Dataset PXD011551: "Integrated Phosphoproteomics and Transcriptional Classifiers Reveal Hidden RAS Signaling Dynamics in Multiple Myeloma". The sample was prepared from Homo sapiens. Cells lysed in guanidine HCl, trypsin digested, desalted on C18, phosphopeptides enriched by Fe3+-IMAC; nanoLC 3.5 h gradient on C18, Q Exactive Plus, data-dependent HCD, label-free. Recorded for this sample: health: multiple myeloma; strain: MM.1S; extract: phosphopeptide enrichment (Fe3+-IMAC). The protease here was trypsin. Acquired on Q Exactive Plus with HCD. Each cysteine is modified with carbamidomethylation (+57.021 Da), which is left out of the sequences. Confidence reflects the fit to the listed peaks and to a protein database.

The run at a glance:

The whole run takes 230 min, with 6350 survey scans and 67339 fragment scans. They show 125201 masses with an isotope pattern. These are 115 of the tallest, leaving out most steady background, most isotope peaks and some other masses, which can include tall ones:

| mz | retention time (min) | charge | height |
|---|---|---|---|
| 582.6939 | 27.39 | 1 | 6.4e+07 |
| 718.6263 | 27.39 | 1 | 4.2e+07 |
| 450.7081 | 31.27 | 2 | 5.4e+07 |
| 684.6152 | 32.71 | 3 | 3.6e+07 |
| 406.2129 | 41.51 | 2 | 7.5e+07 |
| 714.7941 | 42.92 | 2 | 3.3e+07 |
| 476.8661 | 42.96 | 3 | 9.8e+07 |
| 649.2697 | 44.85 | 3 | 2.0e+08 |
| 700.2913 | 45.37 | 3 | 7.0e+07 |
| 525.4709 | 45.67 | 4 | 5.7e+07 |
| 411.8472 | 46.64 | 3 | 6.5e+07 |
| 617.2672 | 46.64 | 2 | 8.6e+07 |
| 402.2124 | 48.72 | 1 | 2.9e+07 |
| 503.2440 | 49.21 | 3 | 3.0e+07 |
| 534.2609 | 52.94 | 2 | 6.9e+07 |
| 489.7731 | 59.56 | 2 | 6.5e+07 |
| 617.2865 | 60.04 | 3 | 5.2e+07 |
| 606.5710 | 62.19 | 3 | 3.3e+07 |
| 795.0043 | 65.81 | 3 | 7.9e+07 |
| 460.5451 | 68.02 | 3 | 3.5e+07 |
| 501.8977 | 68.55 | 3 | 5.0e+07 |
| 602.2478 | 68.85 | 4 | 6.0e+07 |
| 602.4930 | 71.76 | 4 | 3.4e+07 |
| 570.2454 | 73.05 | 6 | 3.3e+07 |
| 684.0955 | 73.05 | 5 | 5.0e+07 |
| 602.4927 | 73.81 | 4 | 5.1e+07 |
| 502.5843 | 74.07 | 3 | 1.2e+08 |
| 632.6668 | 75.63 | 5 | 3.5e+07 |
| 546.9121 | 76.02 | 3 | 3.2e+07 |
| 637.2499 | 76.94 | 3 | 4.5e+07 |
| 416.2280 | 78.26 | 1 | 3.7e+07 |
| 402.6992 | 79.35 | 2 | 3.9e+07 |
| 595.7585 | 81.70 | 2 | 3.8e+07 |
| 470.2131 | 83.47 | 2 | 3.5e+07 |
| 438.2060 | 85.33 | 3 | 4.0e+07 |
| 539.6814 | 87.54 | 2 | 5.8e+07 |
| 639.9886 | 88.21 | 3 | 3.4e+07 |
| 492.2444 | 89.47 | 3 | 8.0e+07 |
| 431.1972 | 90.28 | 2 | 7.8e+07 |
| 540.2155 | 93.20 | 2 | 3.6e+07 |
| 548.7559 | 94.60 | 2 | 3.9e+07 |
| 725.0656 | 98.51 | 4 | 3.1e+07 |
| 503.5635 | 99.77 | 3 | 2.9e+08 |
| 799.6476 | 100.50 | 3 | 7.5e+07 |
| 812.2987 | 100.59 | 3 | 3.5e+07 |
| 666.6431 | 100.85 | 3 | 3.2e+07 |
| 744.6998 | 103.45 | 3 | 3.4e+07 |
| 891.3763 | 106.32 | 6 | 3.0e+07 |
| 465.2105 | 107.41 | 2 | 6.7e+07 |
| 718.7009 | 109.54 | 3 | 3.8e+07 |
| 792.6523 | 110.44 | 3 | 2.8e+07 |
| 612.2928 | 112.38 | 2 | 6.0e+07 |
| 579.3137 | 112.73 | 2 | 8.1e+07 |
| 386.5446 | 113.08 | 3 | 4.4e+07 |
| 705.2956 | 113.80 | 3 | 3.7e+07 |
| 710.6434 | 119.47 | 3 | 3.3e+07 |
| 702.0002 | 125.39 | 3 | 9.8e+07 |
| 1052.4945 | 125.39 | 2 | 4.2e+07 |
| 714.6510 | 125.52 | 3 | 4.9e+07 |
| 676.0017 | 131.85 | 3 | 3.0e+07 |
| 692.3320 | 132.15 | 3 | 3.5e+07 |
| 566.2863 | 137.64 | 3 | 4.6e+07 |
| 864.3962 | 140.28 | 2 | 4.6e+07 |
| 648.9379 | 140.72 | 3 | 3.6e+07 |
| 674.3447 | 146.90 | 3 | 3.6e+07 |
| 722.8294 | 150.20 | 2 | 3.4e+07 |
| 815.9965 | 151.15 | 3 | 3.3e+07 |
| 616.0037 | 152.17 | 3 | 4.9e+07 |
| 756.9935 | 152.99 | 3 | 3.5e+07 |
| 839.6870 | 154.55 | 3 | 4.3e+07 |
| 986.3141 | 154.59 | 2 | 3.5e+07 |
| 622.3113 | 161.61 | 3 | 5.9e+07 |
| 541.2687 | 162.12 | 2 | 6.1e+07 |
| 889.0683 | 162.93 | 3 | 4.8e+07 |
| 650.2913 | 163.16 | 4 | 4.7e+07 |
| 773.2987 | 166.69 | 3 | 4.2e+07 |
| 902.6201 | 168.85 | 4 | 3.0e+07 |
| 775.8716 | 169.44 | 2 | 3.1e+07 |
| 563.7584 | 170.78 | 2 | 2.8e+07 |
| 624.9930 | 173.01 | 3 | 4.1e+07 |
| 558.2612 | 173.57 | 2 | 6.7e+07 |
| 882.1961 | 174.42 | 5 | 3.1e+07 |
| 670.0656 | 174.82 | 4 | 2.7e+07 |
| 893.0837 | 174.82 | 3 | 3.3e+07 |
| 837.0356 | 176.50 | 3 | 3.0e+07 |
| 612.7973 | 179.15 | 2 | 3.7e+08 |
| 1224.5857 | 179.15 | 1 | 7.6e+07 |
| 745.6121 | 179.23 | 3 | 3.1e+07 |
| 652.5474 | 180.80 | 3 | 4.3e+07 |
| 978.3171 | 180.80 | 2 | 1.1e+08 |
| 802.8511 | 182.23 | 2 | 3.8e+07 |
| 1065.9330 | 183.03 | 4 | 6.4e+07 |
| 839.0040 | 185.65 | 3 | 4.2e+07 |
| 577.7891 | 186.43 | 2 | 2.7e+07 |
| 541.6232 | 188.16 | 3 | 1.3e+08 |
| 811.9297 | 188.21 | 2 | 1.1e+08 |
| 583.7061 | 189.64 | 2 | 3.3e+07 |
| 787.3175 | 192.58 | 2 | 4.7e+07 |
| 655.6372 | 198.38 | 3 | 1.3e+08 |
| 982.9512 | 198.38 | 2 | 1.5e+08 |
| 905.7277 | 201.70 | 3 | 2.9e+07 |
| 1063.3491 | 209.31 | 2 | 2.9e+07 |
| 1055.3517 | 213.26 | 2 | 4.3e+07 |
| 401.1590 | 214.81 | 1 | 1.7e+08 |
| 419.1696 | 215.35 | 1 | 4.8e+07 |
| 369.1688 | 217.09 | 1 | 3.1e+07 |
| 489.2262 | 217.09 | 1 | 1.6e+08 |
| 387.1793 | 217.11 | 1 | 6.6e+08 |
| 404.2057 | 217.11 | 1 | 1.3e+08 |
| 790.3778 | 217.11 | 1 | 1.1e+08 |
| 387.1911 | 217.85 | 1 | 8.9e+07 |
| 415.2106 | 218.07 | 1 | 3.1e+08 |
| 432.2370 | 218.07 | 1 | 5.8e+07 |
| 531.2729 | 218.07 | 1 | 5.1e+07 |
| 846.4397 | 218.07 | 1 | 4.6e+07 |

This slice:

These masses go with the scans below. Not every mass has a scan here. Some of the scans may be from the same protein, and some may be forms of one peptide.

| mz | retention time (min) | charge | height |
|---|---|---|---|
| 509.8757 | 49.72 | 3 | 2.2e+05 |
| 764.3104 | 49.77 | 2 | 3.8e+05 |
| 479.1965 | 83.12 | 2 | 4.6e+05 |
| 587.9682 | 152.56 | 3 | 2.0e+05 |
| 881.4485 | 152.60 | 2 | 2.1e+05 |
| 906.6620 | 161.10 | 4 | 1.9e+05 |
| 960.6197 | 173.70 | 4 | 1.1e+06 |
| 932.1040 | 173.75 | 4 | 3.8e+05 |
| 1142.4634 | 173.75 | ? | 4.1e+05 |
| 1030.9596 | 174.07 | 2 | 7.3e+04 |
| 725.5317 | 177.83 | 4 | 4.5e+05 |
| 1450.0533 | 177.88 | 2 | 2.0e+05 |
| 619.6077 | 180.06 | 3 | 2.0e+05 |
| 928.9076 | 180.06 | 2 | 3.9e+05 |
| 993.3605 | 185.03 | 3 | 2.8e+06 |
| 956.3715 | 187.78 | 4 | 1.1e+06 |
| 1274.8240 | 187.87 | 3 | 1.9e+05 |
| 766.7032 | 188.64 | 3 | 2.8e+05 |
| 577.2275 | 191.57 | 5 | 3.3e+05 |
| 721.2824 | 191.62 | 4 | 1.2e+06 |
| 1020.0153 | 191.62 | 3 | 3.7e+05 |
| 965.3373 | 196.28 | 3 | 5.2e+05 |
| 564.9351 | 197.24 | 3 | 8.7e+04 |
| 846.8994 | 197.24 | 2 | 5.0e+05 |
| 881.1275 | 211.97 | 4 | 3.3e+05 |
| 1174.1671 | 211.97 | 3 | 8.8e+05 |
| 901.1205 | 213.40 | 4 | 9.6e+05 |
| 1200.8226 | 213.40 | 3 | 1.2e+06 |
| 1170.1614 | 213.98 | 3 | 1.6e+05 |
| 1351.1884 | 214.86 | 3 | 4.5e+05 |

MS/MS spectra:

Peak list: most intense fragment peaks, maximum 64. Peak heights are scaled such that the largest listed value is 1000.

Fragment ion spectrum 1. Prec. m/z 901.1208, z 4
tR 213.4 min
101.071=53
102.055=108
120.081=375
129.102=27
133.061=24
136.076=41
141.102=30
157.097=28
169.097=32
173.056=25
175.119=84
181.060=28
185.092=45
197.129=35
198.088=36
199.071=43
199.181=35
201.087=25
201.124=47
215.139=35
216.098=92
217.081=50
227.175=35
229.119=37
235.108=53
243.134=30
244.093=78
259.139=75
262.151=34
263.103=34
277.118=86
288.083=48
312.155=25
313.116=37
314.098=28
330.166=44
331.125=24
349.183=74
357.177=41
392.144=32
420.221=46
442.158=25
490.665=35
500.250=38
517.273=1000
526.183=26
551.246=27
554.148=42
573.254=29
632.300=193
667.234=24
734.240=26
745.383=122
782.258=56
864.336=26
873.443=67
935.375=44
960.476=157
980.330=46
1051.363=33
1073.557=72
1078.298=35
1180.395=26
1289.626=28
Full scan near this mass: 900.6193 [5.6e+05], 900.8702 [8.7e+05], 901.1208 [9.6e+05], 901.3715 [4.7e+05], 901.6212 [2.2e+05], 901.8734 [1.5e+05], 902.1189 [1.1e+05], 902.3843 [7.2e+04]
Leading candidate: SPS[Phospho]SDLDT[Phospho]DAEGDDFELLDQSELSQLDPASSR via the M+2 peak (confidence 45%); SPSS[Phospho]DLDT[Phospho]DAEGDDFELLDQSELSQLDPASSR via the M+2 peak (confidence 30%); S[Phospho]PSSDLDT[Phospho]DAEGDDFELLDQSELSQLDPASSR via the M+2 peak (confidence 20%)
Protein: Reticulophagy regulator 3 (RETREG3, Q86VR2)
Assigned peaks, taking the likeliest candidate:
mz,ion
175.119,y1
262.151,y2
349.183,y3
420.221,y4
517.273,y5
259.139,y5(2+)
632.300,y6
745.383,y7
873.443,y8
960.476,y9
1073.557,y10
1289.626,y12
185.092,b2
554.148,b5
667.234,b6
782.258,b7
1078.298,b9
500.250,y5-17
980.330,b9-98
1051.363,b10-98
1180.395,b11-98
157.097,a2
141.102,internal-PA-28
169.097,internal-PA
173.056,internal-GD
198.088,internal-QS-18
199.071,internal-SE-18
199.181,internal-LL-28
201.087,internal-AE
201.124,internal-LS
215.139,internal-EL-28
216.098,internal-QS
217.081,internal-SE
227.175,internal-LL
229.119,internal-DL
235.108,internal-DF-28
243.134,internal-EL
244.093,internal-DQ
263.103,internal-DF
277.118,internal-FE
288.083,internal-GDD
312.155,internal-SEL-18
313.116,internal-DQS-18
330.166,internal-SEL
331.125,internal-DQS
357.177,internal-LDQ
392.144,internal-DFE
101.071,Q immonium
102.055,E immonium
120.081,F immonium

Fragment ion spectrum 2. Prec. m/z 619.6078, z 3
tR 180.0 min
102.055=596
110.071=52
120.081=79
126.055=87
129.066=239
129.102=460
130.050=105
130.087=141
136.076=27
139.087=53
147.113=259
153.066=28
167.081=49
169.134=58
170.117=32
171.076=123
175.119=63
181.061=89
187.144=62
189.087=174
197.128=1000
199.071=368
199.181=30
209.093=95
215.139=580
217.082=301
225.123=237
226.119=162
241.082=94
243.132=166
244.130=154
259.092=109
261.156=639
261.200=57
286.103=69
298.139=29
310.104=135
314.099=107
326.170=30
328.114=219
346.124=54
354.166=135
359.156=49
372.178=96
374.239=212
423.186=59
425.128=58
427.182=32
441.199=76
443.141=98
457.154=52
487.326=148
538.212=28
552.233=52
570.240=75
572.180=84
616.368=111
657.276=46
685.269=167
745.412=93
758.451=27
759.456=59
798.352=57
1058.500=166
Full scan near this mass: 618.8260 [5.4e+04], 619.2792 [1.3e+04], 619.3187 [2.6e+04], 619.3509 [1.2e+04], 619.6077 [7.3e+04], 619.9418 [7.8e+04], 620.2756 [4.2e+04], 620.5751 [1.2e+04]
Leading candidate: EIESEIDS[Phospho]EEELINK (confidence 95%); EIES[Phospho]EIDSEEELINK (confidence 5%)
Protein: DNA replication licensing factor MCM6 (MCM6, Q14566)
Assigned peaks, taking the likeliest candidate:
mz,ion
147.113,y1
261.156,y2
374.239,y3
487.326,y4
616.368,y5
745.412,y6
243.132,b2
372.178,b3
129.102,y1-18
130.087,y1-17
244.130,y2-17
1058.500,y9-98
225.123,b2-18
354.166,b3-18
441.199,b4-18
570.240,b5-18
798.352,b7-18
102.055,a1
215.139,a2
189.087,internal-ES-28
199.071,internal-ES-18
217.082,internal-ES
241.082,internal-EE-18
259.092,internal-EE
328.114,internal-ESE-18
346.124,internal-ESE

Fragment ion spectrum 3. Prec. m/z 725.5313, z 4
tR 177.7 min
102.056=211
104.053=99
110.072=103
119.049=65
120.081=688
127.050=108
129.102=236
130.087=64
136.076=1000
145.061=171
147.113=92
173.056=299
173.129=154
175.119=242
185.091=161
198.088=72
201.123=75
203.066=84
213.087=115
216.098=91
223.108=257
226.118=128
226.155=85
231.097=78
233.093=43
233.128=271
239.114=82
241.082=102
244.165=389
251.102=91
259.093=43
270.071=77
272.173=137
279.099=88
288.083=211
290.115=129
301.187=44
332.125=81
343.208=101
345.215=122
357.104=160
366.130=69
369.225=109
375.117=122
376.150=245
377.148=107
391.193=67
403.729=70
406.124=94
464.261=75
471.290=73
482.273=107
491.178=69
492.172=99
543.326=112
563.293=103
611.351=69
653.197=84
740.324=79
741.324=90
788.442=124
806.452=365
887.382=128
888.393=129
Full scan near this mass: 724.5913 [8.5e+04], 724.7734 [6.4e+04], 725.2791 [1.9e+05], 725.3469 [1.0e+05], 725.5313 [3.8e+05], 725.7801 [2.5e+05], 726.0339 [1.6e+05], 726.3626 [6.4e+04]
Leading candidate: DGDSYDPYDFS[Phospho]DTEEEM[Oxidation]PQVHTPK via the M+1 peak (confidence 50%); DGDSYDPYDFSDT[Phospho]EEEM[Oxidation]PQVHTPK via the M+1 peak (confidence 20%); DGDSYDPY[Phospho]DFSDTEEEM[Oxidation]PQVHTPK via the M+1 peak (confidence 10%)
Protein: DNA replication licensing factor MCM3 (MCM3, P25205)
Assigned peaks, taking the likeliest candidate:
mz,ion
147.113,y1
244.165,y2
345.215,y3
482.273,y4
806.452,y7
403.729,y7(2+)
173.056,b2
288.083,b3
375.117,b4
653.197,b6
129.102,y1-18
130.087,y1-17
226.155,y2-18
464.261,y4-18
233.128,y4-17(2+)
788.442,y7-18
270.071,b3-18
357.104,b4-18
145.061,a2
185.091,internal-DP-28
203.066,internal-DS
213.087,internal-DP
223.108,internal-SY-28
226.118,internal-PQ
231.097,internal-TE
233.093,internal-SY-18
239.114,internal-HT
241.082,internal-EE-18
251.102,internal-SY
259.093,internal-EE
279.099,internal-YD
366.130,internal-DSY
376.150,internal-YDP
491.178,internal-DPYD
563.293,internal-PQVHT
102.056,E immonium
104.053,M immonium
110.072,H immonium
120.081,F immonium
136.076,Y immonium

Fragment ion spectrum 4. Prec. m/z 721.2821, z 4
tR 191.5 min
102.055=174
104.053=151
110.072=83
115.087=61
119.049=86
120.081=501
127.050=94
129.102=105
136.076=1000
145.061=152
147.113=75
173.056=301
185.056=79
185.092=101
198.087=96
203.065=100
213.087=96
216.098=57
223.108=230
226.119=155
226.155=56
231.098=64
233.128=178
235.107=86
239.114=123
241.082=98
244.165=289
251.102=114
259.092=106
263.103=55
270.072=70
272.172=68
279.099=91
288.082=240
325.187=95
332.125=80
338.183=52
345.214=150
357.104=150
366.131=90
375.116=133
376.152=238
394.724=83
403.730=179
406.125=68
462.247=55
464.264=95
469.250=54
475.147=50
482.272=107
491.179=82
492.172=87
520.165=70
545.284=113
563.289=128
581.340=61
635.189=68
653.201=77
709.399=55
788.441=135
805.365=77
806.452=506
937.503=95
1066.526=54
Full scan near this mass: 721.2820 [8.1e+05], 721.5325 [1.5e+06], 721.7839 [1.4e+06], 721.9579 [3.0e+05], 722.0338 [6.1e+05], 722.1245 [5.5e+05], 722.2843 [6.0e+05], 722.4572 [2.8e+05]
Leading candidate: DGDSYDPYDFS[Phospho]DTEEEMPQVHTPK (confidence 65%); DGDSYDPYDFSDT[Phospho]EEEMPQVHTPK (confidence 30%)
Protein: DNA replication licensing factor MCM3 (MCM3, P25205)
Assigned peaks, taking the likeliest candidate:
mz,ion
147.113,y1
244.165,y2
345.214,y3
482.272,y4
581.340,y5
709.399,y6
806.452,y7
403.730,y7(2+)
469.250,y8(2+)
1066.526,y9
173.056,b2
288.082,b3
375.116,b4
653.201,b6
129.102,y1-18
226.155,y2-18
464.264,y4-18
233.128,y4-17(2+)
788.441,y7-18
394.724,y7-18(2+)
805.365,y14-98(2+)
270.072,b3-18
357.104,b4-18
520.165,b5-18
635.189,b6-18
145.061,a2
185.056,internal-DS-18
185.092,internal-DP-28
203.065,internal-DS
213.087,internal-DP
223.108,internal-SY-28
226.119,internal-PQ
231.098,internal-TE
235.107,internal-DF-28
239.114,internal-HT
241.082,internal-EE-18
251.102,internal-SY
259.092,internal-EE
263.103,internal-DF
279.099,internal-YD
325.187,internal-PQV
338.183,internal-VHT
366.131,internal-DSY
376.152,internal-YDP
462.247,internal-PQVH
491.179,internal-DPYD
102.055,E immonium
104.053,M immonium
110.072,H immonium
120.081,F immonium
136.076,Y immonium

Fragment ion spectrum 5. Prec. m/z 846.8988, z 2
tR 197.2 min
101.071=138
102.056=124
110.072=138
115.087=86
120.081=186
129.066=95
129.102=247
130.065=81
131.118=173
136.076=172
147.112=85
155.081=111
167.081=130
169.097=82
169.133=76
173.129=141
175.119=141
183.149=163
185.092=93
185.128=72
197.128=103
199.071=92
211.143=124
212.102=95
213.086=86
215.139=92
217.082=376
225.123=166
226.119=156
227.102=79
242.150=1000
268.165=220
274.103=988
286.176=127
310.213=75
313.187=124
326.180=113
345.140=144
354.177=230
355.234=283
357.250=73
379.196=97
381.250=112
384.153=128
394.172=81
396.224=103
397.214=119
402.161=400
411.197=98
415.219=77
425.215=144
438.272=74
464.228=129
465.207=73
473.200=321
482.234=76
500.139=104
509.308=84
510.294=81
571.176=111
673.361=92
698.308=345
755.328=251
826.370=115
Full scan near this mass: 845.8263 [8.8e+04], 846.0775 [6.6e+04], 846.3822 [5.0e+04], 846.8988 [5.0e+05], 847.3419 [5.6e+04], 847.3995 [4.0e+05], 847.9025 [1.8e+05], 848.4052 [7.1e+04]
Leading candidate: LQLATLEAGPGAAGAGS[Phospho]E (confidence 99%)
Protein: Transmembrane protein 238 (TMEM238, C9JI98)
Assigned peaks:
mz,ion
500.139,y5
571.176,y6
242.150,b2
355.234,b3
217.082,y2-98
274.103,y3-98
345.140,y4-98
402.161,y5-98
473.200,y6-98
698.308,y9-98
755.328,y10-98
826.370,y11-98
225.123,b2-17
509.308,b5-18
510.294,b5-17
129.066,internal-AG
155.081,internal-GP
185.128,internal-LA
197.128,internal-TL-18
212.102,internal-GPG
215.139,internal-TL
226.119,internal-AGP
268.165,internal-LAT-18
286.176,internal-LAT
313.187,internal-QLA
354.177,internal-PGAAG
415.219,internal-ATLE
425.215,internal-PGAAGA
101.071,Q immonium
102.056,E immonium

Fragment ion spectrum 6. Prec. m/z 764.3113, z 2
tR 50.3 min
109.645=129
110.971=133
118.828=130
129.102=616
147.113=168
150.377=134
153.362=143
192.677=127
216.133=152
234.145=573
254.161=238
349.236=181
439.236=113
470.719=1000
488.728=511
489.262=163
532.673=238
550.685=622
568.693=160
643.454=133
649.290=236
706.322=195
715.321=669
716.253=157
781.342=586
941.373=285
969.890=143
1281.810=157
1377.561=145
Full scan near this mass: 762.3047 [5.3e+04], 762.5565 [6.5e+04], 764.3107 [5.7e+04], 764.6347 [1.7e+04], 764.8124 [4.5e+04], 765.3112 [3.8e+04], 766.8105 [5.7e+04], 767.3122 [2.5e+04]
Leading candidate: RPIS[Phospho]DDDCPSASK (confidence 90%)
Protein: E3 ubiquitin-protein ligase UHRF2 (UHRF2, Q96PU4)
Assigned peaks:
mz,ion
147.113,y1
234.145,y2
489.262,y5
649.290,y6
254.161,b2
129.102,y1-18
216.133,y2-18
349.236,b3-18
781.342,b7-98
941.373,b8-98
715.321,precursor-98(2+)

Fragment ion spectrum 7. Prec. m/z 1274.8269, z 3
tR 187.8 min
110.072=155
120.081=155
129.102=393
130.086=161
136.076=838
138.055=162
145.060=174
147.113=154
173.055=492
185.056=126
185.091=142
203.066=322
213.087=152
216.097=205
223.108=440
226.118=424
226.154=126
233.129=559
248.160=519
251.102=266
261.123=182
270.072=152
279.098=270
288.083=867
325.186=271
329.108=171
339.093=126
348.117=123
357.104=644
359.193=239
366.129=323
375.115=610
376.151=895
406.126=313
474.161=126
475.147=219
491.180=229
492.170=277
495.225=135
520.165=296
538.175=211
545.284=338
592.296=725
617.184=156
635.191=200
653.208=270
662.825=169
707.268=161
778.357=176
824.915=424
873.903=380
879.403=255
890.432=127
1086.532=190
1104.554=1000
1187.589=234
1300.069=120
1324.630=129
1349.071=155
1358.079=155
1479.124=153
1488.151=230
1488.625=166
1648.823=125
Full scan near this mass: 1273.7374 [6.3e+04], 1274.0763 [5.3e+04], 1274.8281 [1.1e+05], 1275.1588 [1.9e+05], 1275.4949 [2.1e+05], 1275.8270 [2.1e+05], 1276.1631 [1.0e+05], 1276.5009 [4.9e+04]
Leading candidate: DGDSYDPYDFS[Phospho]DTEEEMPQVHT[Phospho]PKTADSQETK (confidence 60%); DGDSYDPYDFSDT[Phospho]EEEMPQVHT[Phospho]PKTADSQETK (confidence 25%); DGDSYDPY[Phospho]DFSDTEEEMPQVHT[Phospho]PKTADSQETK (confidence 10%)
Protein: DNA replication licensing factor MCM3 (MCM3, P25205)
Assigned peaks, taking the likeliest candidate:
mz,ion
147.113,y1
248.160,y2
592.296,y5
778.357,y7
879.403,y8
1104.554,y10
873.903,y15(2+)
173.055,b2
288.083,b3
375.115,b4
538.175,b5
653.208,b6
129.102,y1-18
130.086,y1-17
359.193,y3-18
1086.532,y10-18
1187.589,y11-98
662.825,y12-98(2+)
1648.823,y15-98
824.915,y15-98(2+)
890.432,y16-98(2+)
1349.071,y23-98(2+)
270.072,b3-18
357.104,b4-18
520.165,b5-18
635.191,b6-18
145.060,a2
185.056,internal-DS-18
185.091,internal-DP-28
203.066,internal-DS
213.087,internal-DP
216.097,internal-SQ
223.108,internal-SY-28
226.118,internal-PQ
226.154,internal-PK
233.129,internal-PY-28
251.102,internal-SY
261.123,internal-PY
279.098,internal-YD
325.186,internal-PQV
348.117,internal-DSY-18
366.129,internal-DSY
376.151,internal-YDP
491.180,internal-DPYD
110.072,H immonium
120.081,F immonium
136.076,Y immonium

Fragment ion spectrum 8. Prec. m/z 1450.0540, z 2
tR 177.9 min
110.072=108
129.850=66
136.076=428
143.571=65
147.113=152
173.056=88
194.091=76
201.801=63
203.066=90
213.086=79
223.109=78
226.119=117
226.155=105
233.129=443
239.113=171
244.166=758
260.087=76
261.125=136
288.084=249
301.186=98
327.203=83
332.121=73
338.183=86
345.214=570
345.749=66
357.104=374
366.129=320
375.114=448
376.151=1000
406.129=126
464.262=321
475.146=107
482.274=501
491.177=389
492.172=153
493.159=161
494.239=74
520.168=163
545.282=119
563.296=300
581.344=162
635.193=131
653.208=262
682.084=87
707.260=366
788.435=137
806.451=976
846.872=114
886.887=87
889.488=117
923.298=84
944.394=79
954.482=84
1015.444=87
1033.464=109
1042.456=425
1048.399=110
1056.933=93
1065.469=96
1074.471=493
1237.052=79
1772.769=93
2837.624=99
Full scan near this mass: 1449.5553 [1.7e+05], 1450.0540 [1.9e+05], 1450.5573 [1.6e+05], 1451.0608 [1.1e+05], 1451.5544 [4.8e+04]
Leading candidate: DGDSYDPYDFS[Phospho]DTEEEM[Oxidation]PQVHTPK via the M+1 peak (confidence 50%); DGDSYDPYDFSDT[Phospho]EEEM[Oxidation]PQVHTPK via the M+1 peak (confidence 50%)
Protein: DNA replication licensing factor MCM3 (MCM3, P25205)
Assigned peaks, taking the likeliest candidate:
mz,ion
147.113,y1
244.166,y2
345.214,y3
482.274,y4
581.344,y5
806.451,y7
173.056,b2
288.084,b3
375.114,b4
653.208,b6
226.155,y2-18
327.203,y3-18
464.262,y4-18
788.435,y7-18
889.488,y8-64
1772.769,y15-98
886.887,y15-98(2+)
944.394,y16-98(2+)
1074.471,y18-98(2+)
357.104,b4-18
520.168,b5-18
635.193,b6-18
260.087,a3
203.066,internal-DS
213.086,internal-DP
226.119,internal-PQ
233.129,internal-PY-28
239.113,internal-HT
261.125,internal-PY
338.183,internal-VHT
366.129,internal-DSY
376.151,internal-YDP
406.129,internal-EEM[Oxidation]
491.177,internal-DPYD
563.296,internal-PQVHT
110.072,H immonium
136.076,Y immonium

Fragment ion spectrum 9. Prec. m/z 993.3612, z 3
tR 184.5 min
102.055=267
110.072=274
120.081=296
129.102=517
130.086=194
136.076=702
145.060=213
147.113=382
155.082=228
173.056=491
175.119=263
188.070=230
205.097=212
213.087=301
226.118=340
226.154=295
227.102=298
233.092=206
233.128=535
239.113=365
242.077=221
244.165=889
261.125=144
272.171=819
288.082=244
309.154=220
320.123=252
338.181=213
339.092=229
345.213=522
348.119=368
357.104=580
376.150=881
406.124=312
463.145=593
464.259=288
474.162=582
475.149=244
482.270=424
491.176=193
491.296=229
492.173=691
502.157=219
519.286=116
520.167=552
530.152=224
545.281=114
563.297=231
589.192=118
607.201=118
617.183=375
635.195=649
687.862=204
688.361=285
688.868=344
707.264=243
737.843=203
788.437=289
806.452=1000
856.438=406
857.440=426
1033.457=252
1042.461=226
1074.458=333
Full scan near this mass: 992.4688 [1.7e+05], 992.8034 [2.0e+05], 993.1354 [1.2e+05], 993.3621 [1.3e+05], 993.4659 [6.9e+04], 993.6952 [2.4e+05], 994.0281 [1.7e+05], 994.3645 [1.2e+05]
Leading candidate: DGDS[Phospho]YDPYDFS[Phospho]DTEEEM[Oxidation]PQVHTPK (confidence 50%); DGDS[Phospho]YDPYDFSDT[Phospho]EEEM[Oxidation]PQVHTPK (confidence 30%)
Protein: DNA replication licensing factor MCM3 (MCM3, P25205)
Assigned peaks, taking the likeliest candidate:
mz,ion
147.113,y1
244.165,y2
345.213,y3
482.270,y4
806.452,y7
173.056,b2
288.082,b3
129.102,y1-18
130.086,y1-17
226.154,y2-18
464.259,y4-18
233.128,y4-17(2+)
788.437,y7-18
1074.458,y18-98(2+)
357.104,b4-98
520.167,b5-98
635.195,b6-98
145.060,a2
338.181,internal-VHT
376.150,internal-YDP
491.176,internal-DPYD
563.297,internal-PQVHT
102.055,E immonium
110.072,H immonium
120.081,F immonium
136.076,Y immonium

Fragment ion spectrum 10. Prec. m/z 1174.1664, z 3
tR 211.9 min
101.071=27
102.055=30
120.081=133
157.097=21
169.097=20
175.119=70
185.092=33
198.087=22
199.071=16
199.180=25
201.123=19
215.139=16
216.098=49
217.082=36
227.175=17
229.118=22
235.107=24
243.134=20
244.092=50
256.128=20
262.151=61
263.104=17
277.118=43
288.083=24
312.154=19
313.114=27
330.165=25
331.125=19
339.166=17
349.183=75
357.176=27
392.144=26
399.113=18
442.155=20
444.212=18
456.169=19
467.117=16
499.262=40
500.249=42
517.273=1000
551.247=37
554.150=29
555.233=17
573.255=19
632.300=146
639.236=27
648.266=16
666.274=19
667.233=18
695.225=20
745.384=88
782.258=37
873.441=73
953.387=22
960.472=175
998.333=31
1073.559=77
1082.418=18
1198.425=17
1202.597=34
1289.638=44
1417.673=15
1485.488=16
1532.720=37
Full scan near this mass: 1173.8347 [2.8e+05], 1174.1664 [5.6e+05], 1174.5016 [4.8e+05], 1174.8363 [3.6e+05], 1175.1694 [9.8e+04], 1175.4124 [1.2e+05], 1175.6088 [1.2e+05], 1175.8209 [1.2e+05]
Leading candidate: SPS[Phospho]SDLDTDAEGDDFELLDQSELSQLDPASSR via the M+1 peak (confidence 45%); SPSS[Phospho]DLDTDAEGDDFELLDQSELSQLDPASSR via the M+1 peak (confidence 35%); S[Phospho]PSSDLDTDAEGDDFELLDQSELSQLDPASSR via the M+1 peak (confidence 15%)
Protein: Reticulophagy regulator 3 (RETREG3, Q86VR2)
Assigned peaks, taking the likeliest candidate:
mz,ion
175.119,y1
262.151,y2
349.183,y3
517.273,y5
632.300,y6
745.384,y7
873.441,y8
960.472,y9
1073.559,y10
1202.597,y11
1289.638,y12
1532.720,y14
185.092,b2
554.150,b5
667.233,b6
782.258,b7
998.333,b9
1485.488,b14
499.262,y5-18
500.249,y5-17
456.169,b5-98
157.097,a2
639.236,a6
169.097,internal-PA
198.087,internal-QS-18
199.071,internal-DT-18
199.180,internal-LL-28
201.123,internal-LS
215.139,internal-EL-28
216.098,internal-QS
217.082,internal-DT
227.175,internal-LL
229.118,internal-DL
235.107,internal-DF-28
243.134,internal-EL
244.092,internal-DQ
256.128,internal-PAS
263.104,internal-DF
277.118,internal-FE
288.083,internal-GDD
312.154,internal-LDT-18
313.114,internal-DQS-18
330.165,internal-LDT
331.125,internal-DQS
357.176,internal-LDQ
392.144,internal-DFE
444.212,internal-LDQS
467.117,internal-PS[Phospho]SD
695.225,internal-PS[Phospho]SDLD
101.071,Q immonium
102.055,E immonium
120.081,F immonium

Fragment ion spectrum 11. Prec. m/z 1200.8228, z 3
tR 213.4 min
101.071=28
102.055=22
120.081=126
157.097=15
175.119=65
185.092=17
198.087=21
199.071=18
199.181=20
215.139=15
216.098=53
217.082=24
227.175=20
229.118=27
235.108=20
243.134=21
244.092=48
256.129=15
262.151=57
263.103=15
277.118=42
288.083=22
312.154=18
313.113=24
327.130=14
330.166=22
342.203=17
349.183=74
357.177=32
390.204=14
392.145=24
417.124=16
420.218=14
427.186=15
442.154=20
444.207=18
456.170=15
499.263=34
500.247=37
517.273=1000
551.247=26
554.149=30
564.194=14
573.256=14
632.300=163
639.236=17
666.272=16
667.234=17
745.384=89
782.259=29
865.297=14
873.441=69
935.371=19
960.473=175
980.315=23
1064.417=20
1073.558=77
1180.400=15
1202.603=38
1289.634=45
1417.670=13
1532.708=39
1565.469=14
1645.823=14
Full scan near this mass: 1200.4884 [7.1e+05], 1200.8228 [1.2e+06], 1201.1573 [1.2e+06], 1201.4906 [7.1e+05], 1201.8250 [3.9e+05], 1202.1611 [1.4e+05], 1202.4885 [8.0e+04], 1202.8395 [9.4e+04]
Leading candidate: SPS[Phospho]SDLDT[Phospho]DAEGDDFELLDQSELSQLDPASSR via the M+1 peak (confidence 45%); SPSS[Phospho]DLDT[Phospho]DAEGDDFELLDQSELSQLDPASSR via the M+1 peak (confidence 30%); S[Phospho]PSSDLDT[Phospho]DAEGDDFELLDQSELSQLDPASSR via the M+1 peak (confidence 20%)
Protein: Reticulophagy regulator 3 (RETREG3, Q86VR2)
Assigned peaks, taking the likeliest candidate:
mz,ion
175.119,y1
262.151,y2
349.183,y3
420.218,y4
517.273,y5
632.300,y6
745.384,y7
873.441,y8
960.473,y9
1073.558,y10
1202.603,y11
1289.634,y12
1532.708,y14
185.092,b2
554.149,b5
667.234,b6
782.259,b7
1565.469,b14
499.263,y5-18
500.247,y5-17
456.170,b5-98
865.297,b8-98
980.315,b9-98
1180.400,b11-98
157.097,a2
639.236,a6
198.087,internal-QS-18
199.071,internal-SE-18
199.181,internal-LL-28
215.139,internal-EL-28
216.098,internal-QS
217.082,internal-SE
227.175,internal-LL
229.118,internal-DL
235.108,internal-DF-28
243.134,internal-EL
244.092,internal-DQ
256.129,internal-PAS
263.103,internal-DF
277.118,internal-FE
288.083,internal-GDD
312.154,internal-SEL-18
330.166,internal-SEL
342.203,internal-LLD
357.177,internal-LDQ
390.204,internal-FEL
392.145,internal-DFE
417.124,internal-EGDD
444.207,internal-LDQS
101.071,Q immonium
102.055,E immonium
120.081,F immonium

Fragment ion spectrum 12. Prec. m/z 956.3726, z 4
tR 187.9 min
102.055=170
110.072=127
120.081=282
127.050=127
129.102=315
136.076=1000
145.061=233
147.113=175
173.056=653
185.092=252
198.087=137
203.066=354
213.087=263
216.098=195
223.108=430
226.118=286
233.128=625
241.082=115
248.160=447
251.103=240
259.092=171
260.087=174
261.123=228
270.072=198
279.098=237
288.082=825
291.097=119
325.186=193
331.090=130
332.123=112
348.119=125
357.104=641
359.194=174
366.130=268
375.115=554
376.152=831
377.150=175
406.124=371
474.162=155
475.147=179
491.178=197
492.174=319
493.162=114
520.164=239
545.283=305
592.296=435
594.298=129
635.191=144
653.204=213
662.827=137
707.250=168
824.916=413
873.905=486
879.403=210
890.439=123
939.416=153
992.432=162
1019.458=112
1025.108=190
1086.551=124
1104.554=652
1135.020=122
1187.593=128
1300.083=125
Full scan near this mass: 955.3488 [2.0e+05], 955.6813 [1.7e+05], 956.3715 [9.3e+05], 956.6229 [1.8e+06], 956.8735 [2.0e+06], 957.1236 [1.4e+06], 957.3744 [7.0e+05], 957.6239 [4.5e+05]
Leading candidate: DGDSYDPYDFS[Phospho]DTEEEMPQVHT[Phospho]PKTADSQETK (confidence 40%); DGDSYDPY[Phospho]DFSDTEEEMPQVHT[Phospho]PKTADSQETK (confidence 25%); DGDSYDPYDFSDT[Phospho]EEEMPQVHT[Phospho]PKTADSQETK (confidence 20%)
Protein: DNA replication licensing factor MCM3 (MCM3, P25205)
Assigned peaks, taking the likeliest candidate:
mz,ion
147.113,y1
248.160,y2
592.296,y5
879.403,y8
1104.554,y10
873.905,y15(2+)
173.056,b2
288.082,b3
375.115,b4
653.204,b6
129.102,y1-18
359.194,y3-18
1086.551,y10-18
1187.593,y11-98
594.298,y11-98(2+)
662.827,y12-98(2+)
824.916,y15-98(2+)
890.439,y16-98(2+)
270.072,b3-18
357.104,b4-18
520.164,b5-18
635.191,b6-18
145.061,a2
260.087,a3
185.092,internal-DP-28
198.087,internal-SQ-18
203.066,internal-DS
213.087,internal-DP
216.098,internal-SQ
223.108,internal-SY-28
226.118,internal-PQ
233.128,internal-PY-28
241.082,internal-EE-18
251.103,internal-SY
259.092,internal-EE
261.123,internal-PY
279.098,internal-YD
325.186,internal-PQV
348.119,internal-DSY-18
366.130,internal-DSY
376.152,internal-YDP
491.178,internal-DPYD
102.055,E immonium
110.072,H immonium
120.081,F immonium
136.076,Y immonium

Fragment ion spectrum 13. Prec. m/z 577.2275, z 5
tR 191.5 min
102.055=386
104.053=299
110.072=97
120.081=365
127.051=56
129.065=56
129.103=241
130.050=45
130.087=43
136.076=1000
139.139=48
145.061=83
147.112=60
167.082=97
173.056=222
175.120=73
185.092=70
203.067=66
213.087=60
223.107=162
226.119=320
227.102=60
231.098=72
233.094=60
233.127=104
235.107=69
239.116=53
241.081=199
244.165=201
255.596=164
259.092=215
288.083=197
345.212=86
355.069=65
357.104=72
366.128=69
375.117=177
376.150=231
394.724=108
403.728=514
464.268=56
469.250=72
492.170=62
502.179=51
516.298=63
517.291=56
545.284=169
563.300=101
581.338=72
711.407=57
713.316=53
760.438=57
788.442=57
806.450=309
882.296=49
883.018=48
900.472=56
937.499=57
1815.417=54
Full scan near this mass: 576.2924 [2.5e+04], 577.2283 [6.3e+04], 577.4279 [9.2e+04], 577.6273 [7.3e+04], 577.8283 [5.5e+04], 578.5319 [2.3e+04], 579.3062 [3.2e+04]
Leading candidate: DGDSYDPYDFS[Phospho]DTEEEMPQVHTPK (confidence 50%); DGDSYDPYDFSDT[Phospho]EEEMPQVHTPK (confidence 20%); DGDSYDPY[Phospho]DFSDTEEEMPQVHTPK (confidence 10%); DGDSY[Phospho]DPYDFSDTEEEMPQVHTPK (confidence 5%)
Protein: DNA replication licensing factor MCM3 (MCM3, P25205)
Assigned peaks, taking the likeliest candidate:
mz,ion
147.112,y1
244.165,y2
345.212,y3
581.338,y5
806.450,y7
403.728,y7(2+)
937.499,y8
469.250,y8(2+)
173.056,b2
288.083,b3
375.117,b4
129.103,y1-18
130.087,y1-17
233.127,y4-17(2+)
788.442,y7-18
394.724,y7-18(2+)
357.104,b4-18
145.061,a2
185.092,internal-DP-28
203.067,internal-DS
213.087,internal-DP
226.119,internal-PQ
231.098,internal-TE
239.116,internal-HT
241.081,internal-EE-18
259.092,internal-EE
366.128,internal-DSY
376.150,internal-YDP
102.055,E immonium
104.053,M immonium
110.072,H immonium
120.081,F immonium
136.076,Y immonium

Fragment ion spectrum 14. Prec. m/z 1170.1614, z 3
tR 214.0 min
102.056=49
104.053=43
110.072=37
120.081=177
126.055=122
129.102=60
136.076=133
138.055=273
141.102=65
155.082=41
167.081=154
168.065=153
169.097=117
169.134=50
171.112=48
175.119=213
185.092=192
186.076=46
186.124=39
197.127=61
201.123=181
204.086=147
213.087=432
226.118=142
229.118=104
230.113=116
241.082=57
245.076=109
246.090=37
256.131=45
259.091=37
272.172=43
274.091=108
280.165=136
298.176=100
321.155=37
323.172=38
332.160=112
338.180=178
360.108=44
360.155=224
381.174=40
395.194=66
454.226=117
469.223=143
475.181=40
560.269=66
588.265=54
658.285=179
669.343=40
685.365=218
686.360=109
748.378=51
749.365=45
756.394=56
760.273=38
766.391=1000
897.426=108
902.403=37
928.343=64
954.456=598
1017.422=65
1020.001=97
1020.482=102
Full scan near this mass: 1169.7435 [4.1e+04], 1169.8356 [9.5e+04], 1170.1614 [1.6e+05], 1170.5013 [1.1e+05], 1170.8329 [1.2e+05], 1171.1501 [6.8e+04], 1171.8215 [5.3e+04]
Leading candidate: DLPDFPS[Phospho]INMDPAGLDDEDDTSIGMPSLMYR via the M+1 peak (confidence 45%); DLPDFPSINMDPAGLDDEDDTS[Phospho]IGMPSLMYR via the M+1 peak (confidence 25%); DLPDFPSINMDPAGLDDEDDT[Phospho]SIGMPSLMYR via the M+1 peak (confidence 15%)
Protein: Reticulophagy regulator 3 (RETREG3, Q86VR2)
Assigned peaks, taking the likeliest candidate:
mz,ion
175.119,y1
338.180,y2
469.223,y3
669.343,y5
766.391,y6
897.426,y7
954.456,y8
229.118,b2
588.265,b5
321.155,y2-17
748.378,y6-18
749.365,y6-17
201.123,a2
298.176,a3
560.269,a5
141.102,internal-PA-28
167.081,internal-PS-18
169.097,internal-PA
171.112,internal-GL
185.092,internal-PS
213.087,internal-PD
226.118,internal-PAG
245.076,internal-DE
246.090,internal-NM
360.155,internal-PDF
454.226,internal-PAGLD
102.056,E immonium
104.053,M immonium
120.081,F immonium
136.076,Y immonium

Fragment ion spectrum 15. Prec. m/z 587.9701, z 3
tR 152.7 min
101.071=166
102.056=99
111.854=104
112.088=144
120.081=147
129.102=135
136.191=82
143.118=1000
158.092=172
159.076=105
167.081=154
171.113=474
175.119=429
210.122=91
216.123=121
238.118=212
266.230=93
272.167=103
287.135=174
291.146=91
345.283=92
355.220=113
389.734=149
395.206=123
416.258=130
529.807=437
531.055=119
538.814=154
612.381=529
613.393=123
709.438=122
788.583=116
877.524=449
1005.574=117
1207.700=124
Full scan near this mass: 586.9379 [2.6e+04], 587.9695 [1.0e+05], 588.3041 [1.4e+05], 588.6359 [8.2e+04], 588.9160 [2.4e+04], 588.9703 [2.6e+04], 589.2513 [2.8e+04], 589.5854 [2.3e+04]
Leading candidate: AVTGQTTQVS[Phospho]PPVIAGR (confidence 98%)
Protein: Protein lin-54 homolog (LIN54, Q6MZP7)
Assigned peaks:
mz,ion
175.119,y1
416.258,y4
612.381,y6
709.438,y7
355.220,y7(2+)
171.113,b2
158.092,y1-17
389.734,y8-98(2+)
877.524,y9-98
1005.574,y10-98
143.118,a2
159.076,internal-TG
287.135,internal-TGQ
101.071,Q immonium
112.088,R-17 immonium

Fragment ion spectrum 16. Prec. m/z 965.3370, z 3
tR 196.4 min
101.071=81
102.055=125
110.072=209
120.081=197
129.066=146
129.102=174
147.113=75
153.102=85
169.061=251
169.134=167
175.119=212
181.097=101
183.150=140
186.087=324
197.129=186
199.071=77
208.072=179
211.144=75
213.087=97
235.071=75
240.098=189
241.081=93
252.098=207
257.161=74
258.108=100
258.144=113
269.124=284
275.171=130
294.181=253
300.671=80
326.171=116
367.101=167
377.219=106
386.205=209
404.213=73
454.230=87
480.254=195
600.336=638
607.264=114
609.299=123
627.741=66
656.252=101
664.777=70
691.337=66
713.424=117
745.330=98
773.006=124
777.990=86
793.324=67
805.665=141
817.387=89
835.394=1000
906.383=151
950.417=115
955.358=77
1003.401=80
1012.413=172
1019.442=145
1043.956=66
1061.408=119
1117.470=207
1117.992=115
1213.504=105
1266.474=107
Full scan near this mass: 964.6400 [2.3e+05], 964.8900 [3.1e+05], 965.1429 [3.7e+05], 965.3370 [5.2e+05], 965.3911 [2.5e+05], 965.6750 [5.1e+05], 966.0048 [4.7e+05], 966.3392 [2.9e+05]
Leading candidate: GQT[Phospho]PLT[Phospho]EGS[Phospho]EDLDGHS[Phospho]DPEESFAR (confidence 98%)
Protein: Reticulophagy regulator 3 (RETREG3, Q86VR2)
Assigned peaks:
mz,ion
175.119,y1
480.254,y4
609.299,y5
835.394,y7
950.417,y8
627.741,y10(2+)
656.252,y11(2+)
186.087,b2
367.101,b3
817.387,y7-18
1019.442,y9-98
607.264,y11-98(2+)
664.777,y12-98(2+)
955.358,y17-98(2+)
169.061,b2-17
269.124,b3-98
101.071,Q immonium
102.055,E immonium
110.072,H immonium
120.081,F immonium

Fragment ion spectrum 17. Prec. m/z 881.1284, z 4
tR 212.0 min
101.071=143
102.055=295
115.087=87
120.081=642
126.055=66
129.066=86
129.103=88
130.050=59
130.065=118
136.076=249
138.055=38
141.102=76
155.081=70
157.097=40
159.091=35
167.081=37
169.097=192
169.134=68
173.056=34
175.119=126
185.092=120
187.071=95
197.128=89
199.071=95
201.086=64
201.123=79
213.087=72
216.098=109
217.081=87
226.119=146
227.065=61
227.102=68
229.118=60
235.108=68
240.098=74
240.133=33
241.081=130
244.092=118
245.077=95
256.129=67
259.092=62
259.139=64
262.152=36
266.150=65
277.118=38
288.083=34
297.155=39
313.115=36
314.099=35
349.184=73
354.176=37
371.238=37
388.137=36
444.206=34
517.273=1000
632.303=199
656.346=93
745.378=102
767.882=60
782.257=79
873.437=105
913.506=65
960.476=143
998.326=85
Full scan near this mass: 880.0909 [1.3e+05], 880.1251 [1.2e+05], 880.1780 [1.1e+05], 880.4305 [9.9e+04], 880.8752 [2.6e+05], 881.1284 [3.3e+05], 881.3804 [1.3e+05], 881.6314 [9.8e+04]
Leading candidate: SPS[Phospho]SDLDTDAEGDDFELLDQSELSQLDPASSR via the M+2 peak (confidence 35%); SPSS[Phospho]DLDTDAEGDDFELLDQSELSQLDPASSR via the M+2 peak (confidence 35%); S[Phospho]PSSDLDTDAEGDDFELLDQSELSQLDPASSR via the M+2 peak (confidence 15%)
Protein: Reticulophagy regulator 3 (RETREG3, Q86VR2)
Assigned peaks, taking the likeliest candidate:
mz,ion
175.119,y1
262.152,y2
349.184,y3
517.273,y5
259.139,y5(2+)
632.303,y6
745.378,y7
873.437,y8
960.476,y9
185.092,b2
782.257,b7
998.326,b9
167.081,b2-18
157.097,a2
141.102,internal-PA-28
169.097,internal-PA
173.056,internal-GD
187.071,internal-DA
199.071,internal-DT-18
201.086,internal-AE
201.123,internal-LS
213.087,internal-DP
216.098,internal-QS
217.081,internal-DT
229.118,internal-DL
244.092,internal-DQ
256.129,internal-PAS
277.118,internal-FE
288.083,internal-GDD
444.206,internal-LDQS
101.071,Q immonium
102.055,E immonium
120.081,F immonium

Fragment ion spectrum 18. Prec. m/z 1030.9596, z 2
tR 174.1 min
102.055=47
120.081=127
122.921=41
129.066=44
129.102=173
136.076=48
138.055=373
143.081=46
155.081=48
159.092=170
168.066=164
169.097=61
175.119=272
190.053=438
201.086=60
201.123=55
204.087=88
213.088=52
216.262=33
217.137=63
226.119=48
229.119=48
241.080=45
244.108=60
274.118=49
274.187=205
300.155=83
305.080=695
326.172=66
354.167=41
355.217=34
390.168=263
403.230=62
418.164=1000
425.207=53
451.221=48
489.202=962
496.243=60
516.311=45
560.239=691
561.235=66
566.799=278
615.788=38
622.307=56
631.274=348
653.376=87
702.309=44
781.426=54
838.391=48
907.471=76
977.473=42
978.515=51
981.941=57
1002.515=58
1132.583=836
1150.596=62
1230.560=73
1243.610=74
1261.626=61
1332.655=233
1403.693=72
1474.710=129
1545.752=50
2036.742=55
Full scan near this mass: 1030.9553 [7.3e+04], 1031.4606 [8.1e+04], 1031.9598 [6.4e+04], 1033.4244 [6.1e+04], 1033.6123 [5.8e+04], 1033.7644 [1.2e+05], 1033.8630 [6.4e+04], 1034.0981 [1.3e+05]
Leading candidate: [Acetyl]-M[Oxidation]DLAAAAEPGAGS[Phospho]QHLEVR (confidence 99%)
Protein: DNA replication licensing factor MCM6 (MCM6, Q14566)
Assigned peaks:
mz,ion
175.119,y1
274.187,y2
403.230,y3
516.311,y4
653.376,y5
781.426,y6
1230.560,y11
615.788,y11(2+)
190.053,b1
305.080,b2
418.164,b3
489.202,b4
560.239,b5
631.274,b6
702.309,b7
907.471,y8-98
978.515,y9-98
1132.583,y11-98
566.799,y11-98(2+)
1261.626,y12-98
1332.655,y13-98
1403.693,y14-98
241.080,b2-64
354.167,b3-64
496.243,b5-64
390.168,a3
129.066,internal-GA
143.081,internal-AA
155.081,internal-PG
201.086,internal-AE
201.123,internal-DL-28
226.119,internal-PGA
229.119,internal-DL
300.155,internal-DLA
102.055,E immonium

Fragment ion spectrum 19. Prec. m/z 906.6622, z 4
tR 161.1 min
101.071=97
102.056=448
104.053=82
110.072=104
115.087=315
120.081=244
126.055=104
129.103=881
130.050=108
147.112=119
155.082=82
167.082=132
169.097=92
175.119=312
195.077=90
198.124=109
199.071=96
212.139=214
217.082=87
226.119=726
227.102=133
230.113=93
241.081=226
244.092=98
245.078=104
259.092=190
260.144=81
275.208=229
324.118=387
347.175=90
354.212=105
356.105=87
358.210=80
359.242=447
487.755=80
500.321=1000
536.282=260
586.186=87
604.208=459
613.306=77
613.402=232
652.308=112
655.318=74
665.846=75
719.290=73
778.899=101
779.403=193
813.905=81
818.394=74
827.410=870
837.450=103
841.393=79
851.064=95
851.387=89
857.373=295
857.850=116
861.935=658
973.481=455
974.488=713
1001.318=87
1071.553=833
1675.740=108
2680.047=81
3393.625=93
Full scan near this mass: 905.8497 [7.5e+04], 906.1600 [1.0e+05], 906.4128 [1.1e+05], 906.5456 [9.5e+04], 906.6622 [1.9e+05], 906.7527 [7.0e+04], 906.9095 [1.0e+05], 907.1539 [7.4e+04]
Leading candidate: KTQPSMVSNPGSCSDPQPS[Phospho]PEMKPHSYLDAIR via the M+2 peak (confidence 90%)
Protein: E3 ubiquitin-protein ligase makorin-2 (MKRN2, Q9H000)
Assigned peaks:
mz,ion
175.119,y1
359.242,y3
837.450,y7
974.488,y8
487.755,y8(2+)
1071.553,y9
536.282,y9(2+)
665.846,y11(2+)
778.899,y13(2+)
358.210,b3
973.481,b9
861.935,y15-98(2+)
212.139,b2-18
655.318,b6-18
604.208,internal-PGSCSD
101.071,Q immonium
102.056,E immonium
104.053,M immonium
110.072,H immonium
779.403,y13(2+) 13C

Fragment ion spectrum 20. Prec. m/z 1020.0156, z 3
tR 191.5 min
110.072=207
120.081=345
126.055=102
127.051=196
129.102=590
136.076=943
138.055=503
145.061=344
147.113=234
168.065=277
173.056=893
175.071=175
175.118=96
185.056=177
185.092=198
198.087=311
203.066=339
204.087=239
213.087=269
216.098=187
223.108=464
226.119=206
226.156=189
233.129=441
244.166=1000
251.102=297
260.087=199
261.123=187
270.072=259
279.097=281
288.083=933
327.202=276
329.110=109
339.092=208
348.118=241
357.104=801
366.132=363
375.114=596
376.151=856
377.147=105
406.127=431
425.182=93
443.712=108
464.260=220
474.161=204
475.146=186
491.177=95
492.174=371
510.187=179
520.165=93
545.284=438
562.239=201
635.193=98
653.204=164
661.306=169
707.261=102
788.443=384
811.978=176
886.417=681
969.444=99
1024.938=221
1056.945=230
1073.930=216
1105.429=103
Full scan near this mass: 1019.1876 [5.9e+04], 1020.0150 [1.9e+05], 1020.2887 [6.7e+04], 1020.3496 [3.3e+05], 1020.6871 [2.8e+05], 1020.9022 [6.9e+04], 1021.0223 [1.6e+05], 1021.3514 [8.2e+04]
Leading candidate: DGDSYDPYDFS[Phospho]DT[Phospho]EEEM[Oxidation]PQVHT[Phospho]PK (confidence 35%); DGDSYDPY[Phospho]DFS[Phospho]DTEEEM[Oxidation]PQVHT[Phospho]PK (confidence 30%); DGDSYDPY[Phospho]DFSDT[Phospho]EEEM[Oxidation]PQVHT[Phospho]PK (confidence 20%)
Protein: DNA replication licensing factor MCM3 (MCM3, P25205)
Assigned peaks, taking the likeliest candidate:
mz,ion
147.113,y1
244.166,y2
425.182,y3
562.239,y4
661.306,y5
886.417,y7
443.712,y7(2+)
173.056,b2
288.083,b3
375.114,b4
653.204,b6
129.102,y1-18
226.156,y2-18
327.202,y3-98
204.087,y3-18(2+)
464.260,y4-98
788.443,y7-98
270.072,b3-18
357.104,b4-18
520.165,b5-18
635.193,b6-18
145.061,a2
260.087,a3
175.071,internal-DS-28
185.056,internal-DS-18
185.092,internal-DP-28
203.066,internal-DS
213.087,internal-DP
223.108,internal-SY-28
226.119,internal-PQ
233.129,internal-PY-28
251.102,internal-SY
261.123,internal-PY
279.097,internal-YD
348.118,internal-DSY-18
366.132,internal-DSY
376.151,internal-YDP
406.127,internal-EEM[Oxidation]
491.177,internal-DPYD
110.072,H immonium
120.081,F immonium
136.076,Y immonium

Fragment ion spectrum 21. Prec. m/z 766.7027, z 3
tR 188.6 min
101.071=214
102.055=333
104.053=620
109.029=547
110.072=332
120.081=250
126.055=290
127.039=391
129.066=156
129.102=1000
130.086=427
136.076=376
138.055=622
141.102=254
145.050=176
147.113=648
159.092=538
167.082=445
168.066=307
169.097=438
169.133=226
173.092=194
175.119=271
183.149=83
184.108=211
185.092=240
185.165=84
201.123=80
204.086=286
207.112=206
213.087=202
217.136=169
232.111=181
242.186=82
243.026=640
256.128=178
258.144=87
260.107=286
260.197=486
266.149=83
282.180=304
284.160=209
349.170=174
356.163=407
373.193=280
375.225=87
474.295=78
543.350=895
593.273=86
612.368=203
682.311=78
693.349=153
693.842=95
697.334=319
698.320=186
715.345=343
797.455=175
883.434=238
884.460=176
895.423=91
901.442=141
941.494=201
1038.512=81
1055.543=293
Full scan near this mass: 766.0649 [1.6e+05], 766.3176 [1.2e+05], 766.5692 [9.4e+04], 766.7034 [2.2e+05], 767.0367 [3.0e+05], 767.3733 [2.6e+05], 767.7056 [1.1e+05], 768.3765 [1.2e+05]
Leading candidate: QMLATTSPALMNGSGQS[Phospho]PSVLK (confidence 90%)
Protein: Dedicator of cytokinesis protein 9 (DOCK9, Q9BZ29)
Assigned peaks:
mz,ion
147.113,y1
260.197,y2
543.350,y5
895.423,y8
260.107,b2
373.193,b3
901.442,b9
129.102,y1-18
130.086,y1-17
242.186,y2-18
612.368,y6-98
797.455,y8-98
1055.543,y11-98
356.163,b3-17
715.345,b7-18
883.434,b9-18
101.071,a1
232.111,a2
256.128,internal-SPA
266.149,internal-PSV-18
282.180,internal-PAL
284.160,internal-PSV
104.053,M immonium

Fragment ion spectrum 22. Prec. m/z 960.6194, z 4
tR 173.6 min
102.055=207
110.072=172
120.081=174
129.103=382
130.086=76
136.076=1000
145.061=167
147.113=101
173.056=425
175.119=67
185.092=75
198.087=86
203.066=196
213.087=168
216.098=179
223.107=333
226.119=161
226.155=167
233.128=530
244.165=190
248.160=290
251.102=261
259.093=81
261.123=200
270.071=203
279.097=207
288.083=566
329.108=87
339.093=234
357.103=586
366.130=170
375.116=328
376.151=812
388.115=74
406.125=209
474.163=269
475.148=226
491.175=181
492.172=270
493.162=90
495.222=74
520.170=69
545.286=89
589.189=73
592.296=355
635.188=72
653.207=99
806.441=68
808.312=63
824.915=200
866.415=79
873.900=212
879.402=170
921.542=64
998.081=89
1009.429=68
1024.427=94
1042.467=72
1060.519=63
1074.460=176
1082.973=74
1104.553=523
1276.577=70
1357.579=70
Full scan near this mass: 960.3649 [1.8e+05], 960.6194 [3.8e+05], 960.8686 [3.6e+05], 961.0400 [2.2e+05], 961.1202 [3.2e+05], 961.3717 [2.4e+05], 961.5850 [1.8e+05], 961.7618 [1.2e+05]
Leading candidate: DGDSYDPYDFS[Phospho]DTEEEM[Oxidation]PQVHT[Phospho]PKTADSQETK via the M+1 peak (confidence 50%); DGDSYDPYDFSDT[Phospho]EEEM[Oxidation]PQVHT[Phospho]PKTADSQETK via the M+1 peak (confidence 20%); DGDSYDPY[Phospho]DFSDTEEEM[Oxidation]PQVHT[Phospho]PKTADSQETK via the M+1 peak (confidence 15%)
Protein: DNA replication licensing factor MCM3 (MCM3, P25205)
Assigned peaks, taking the likeliest candidate:
mz,ion
147.113,y1
248.160,y2
592.296,y5
879.402,y8
1104.553,y10
873.900,y15(2+)
173.056,b2
288.083,b3
375.116,b4
653.207,b6
129.103,y1-18
130.086,y1-17
824.915,y15-98(2+)
270.071,b3-18
357.103,b4-18
520.170,b5-18
635.188,b6-18
145.061,a2
185.092,internal-DP-28
198.087,internal-SQ-18
203.066,internal-DS
213.087,internal-DP
216.098,internal-SQ
223.107,internal-SY-28
226.119,internal-PQ
226.155,internal-PK
233.128,internal-PY-28
251.102,internal-SY
259.093,internal-EE
261.123,internal-PY
279.097,internal-YD
366.130,internal-DSY
376.151,internal-YDP
491.175,internal-DPYD
102.055,E immonium
110.072,H immonium
120.081,F immonium
136.076,Y immonium

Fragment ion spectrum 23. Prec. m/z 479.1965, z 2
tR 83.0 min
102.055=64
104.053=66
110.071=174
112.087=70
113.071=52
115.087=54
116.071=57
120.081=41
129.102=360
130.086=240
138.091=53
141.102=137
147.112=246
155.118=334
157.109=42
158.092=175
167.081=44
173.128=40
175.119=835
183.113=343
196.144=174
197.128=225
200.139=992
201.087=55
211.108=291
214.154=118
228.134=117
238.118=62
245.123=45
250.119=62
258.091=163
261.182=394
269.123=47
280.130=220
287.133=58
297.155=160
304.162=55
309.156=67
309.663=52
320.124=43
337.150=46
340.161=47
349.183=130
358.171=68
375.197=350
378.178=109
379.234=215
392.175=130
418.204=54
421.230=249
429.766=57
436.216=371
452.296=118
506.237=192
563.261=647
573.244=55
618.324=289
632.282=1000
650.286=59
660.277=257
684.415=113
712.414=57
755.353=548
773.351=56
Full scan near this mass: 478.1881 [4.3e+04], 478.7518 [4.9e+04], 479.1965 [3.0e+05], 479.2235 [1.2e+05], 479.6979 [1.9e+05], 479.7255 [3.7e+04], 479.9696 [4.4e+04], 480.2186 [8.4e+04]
Leading candidate: NLS[Phospho]GMAER (confidence 99%)
Protein: E3 ubiquitin-protein ligase makorin-2 (MKRN2, Q9H000)
Assigned peaks:
mz,ion
175.119,y1
304.162,y2
375.197,y3
506.237,y4
563.261,y5
228.134,b2
157.109,y1-18
158.092,y1-17
287.133,y2-17
358.171,y3-17
632.282,y6-98
211.108,b2-17
297.155,b3-98
200.139,a2
201.087,internal-AE
102.055,E immonium
104.053,M immonium
112.087,R-17 immonium

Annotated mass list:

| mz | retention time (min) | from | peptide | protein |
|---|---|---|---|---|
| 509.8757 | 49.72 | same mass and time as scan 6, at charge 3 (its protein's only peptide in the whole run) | RPIS[Phospho]DDDCPSASK | UHRF2 (rests on one peptide) |
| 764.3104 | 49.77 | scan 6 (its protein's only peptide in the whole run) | RPIS[Phospho]DDDCPSASK | UHRF2 (rests on one peptide) |
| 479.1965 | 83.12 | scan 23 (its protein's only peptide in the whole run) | NLS[Phospho]GMAER | MKRN2 (rests on one peptide) |
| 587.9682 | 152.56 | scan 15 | AVTGQTTQVS[Phospho]PPVIAGR | LIN54 |
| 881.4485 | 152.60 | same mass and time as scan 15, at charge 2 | AVTGQTTQVS[Phospho]PPVIAGR | LIN54 |
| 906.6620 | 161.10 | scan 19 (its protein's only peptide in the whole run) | KTQPSMVSNPGSCSDPQPS[Phospho]PEMKPHSYLDAIR via the M+2 peak | MKRN2 (rests on one peptide) |
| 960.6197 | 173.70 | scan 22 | DGDSYDPYDFS[Phospho]DTEEEM[Oxidation]PQVHT[Phospho]PKTADSQETK via the M+1 peak (site uncertain) | MCM3 |
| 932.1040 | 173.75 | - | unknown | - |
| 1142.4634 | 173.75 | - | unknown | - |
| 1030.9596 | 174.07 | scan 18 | [Acetyl]-M[Oxidation]DLAAAAEPGAGS[Phospho]QHLEVR | MCM6 |
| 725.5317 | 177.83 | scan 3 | DGDSYDPYDFS[Phospho]DTEEEM[Oxidation]PQVHTPK via the M+1 peak (site uncertain) | MCM3 |
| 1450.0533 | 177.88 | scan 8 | DGDSYDPYDFS[Phospho]DTEEEM[Oxidation]PQVHTPK via the M+1 peak (site uncertain) | MCM3 |
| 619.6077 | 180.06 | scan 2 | EIESEIDS[Phospho]EEELINK (site uncertain) | MCM6 |
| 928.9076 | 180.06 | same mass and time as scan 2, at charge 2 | EIESEIDS[Phospho]EEELINK (site uncertain) | MCM6 |
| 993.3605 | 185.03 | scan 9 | DGDS[Phospho]YDPYDFS[Phospho]DTEEEM[Oxidation]PQVHTPK (site uncertain) | MCM3 |
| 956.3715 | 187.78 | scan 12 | DGDSYDPYDFS[Phospho]DTEEEMPQVHT[Phospho]PKTADSQETK (site uncertain) | MCM3 |
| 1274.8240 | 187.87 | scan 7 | DGDSYDPYDFS[Phospho]DTEEEMPQVHT[Phospho]PKTADSQETK (site uncertain) | MCM3 |
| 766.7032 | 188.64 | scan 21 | QMLATTSPALMNGSGQS[Phospho]PSVLK | DOCK9 |
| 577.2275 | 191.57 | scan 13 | DGDSYDPYDFS[Phospho]DTEEEMPQVHTPK (site uncertain) | MCM3 |
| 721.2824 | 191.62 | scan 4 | DGDSYDPYDFS[Phospho]DTEEEMPQVHTPK (site uncertain) | MCM3 |
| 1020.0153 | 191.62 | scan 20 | DGDSYDPYDFS[Phospho]DT[Phospho]EEEM[Oxidation]PQVHT[Phospho]PK (site uncertain) | MCM3 |
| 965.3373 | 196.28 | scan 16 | GQT[Phospho]PLT[Phospho]EGS[Phospho]EDLDGHS[Phospho]DPEESFAR | RETREG3 |
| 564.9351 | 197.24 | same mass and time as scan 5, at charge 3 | LQLATLEAGPGAAGAGS[Phospho]E | TMEM238 |
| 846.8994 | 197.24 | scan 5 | LQLATLEAGPGAAGAGS[Phospho]E | TMEM238 |
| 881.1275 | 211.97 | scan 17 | SPS[Phospho]SDLDTDAEGDDFELLDQSELSQLDPASSR via the M+2 peak (site uncertain) | RETREG3 |
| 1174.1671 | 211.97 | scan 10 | SPS[Phospho]SDLDTDAEGDDFELLDQSELSQLDPASSR via the M+1 peak (site uncertain) | RETREG3 |
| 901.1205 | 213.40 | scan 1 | SPS[Phospho]SDLDT[Phospho]DAEGDDFELLDQSELSQLDPASSR via the M+2 peak (site uncertain) | RETREG3 |
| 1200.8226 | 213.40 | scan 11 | SPS[Phospho]SDLDT[Phospho]DAEGDDFELLDQSELSQLDPASSR via the M+1 peak (site uncertain) | RETREG3 |
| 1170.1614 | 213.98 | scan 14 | DLPDFPS[Phospho]INMDPAGLDDEDDTSIGMPSLMYR via the M+1 peak (site uncertain) | RETREG3 |
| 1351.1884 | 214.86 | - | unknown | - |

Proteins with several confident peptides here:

- Scans 1, 10, 11, 14, 16 and 17: 3 peptides of Reticulophagy regulator 3 (RETREG3, Q86VR2). These scans cover residues 305-359 and 433-464 of its 466 residues.
- Scans 2 and 18: 2 peptides of DNA replication licensing factor MCM6 (MCM6, Q14566). These scans cover residues 1-19 and 755-769 of its 821 residues.
- Scans 3, 4, 7, 8, 9, 12, 13, 20 and 22: 2 peptides of DNA replication licensing factor MCM3 (MCM3, P25205). These scans cover residues 701-732 of its 808 residues.
- Scans 19 and 23: 2 peptides of E3 ubiquitin-protein ligase makorin-2 (MKRN2, Q9H000). These scans cover residues 113-152 of its 416 residues.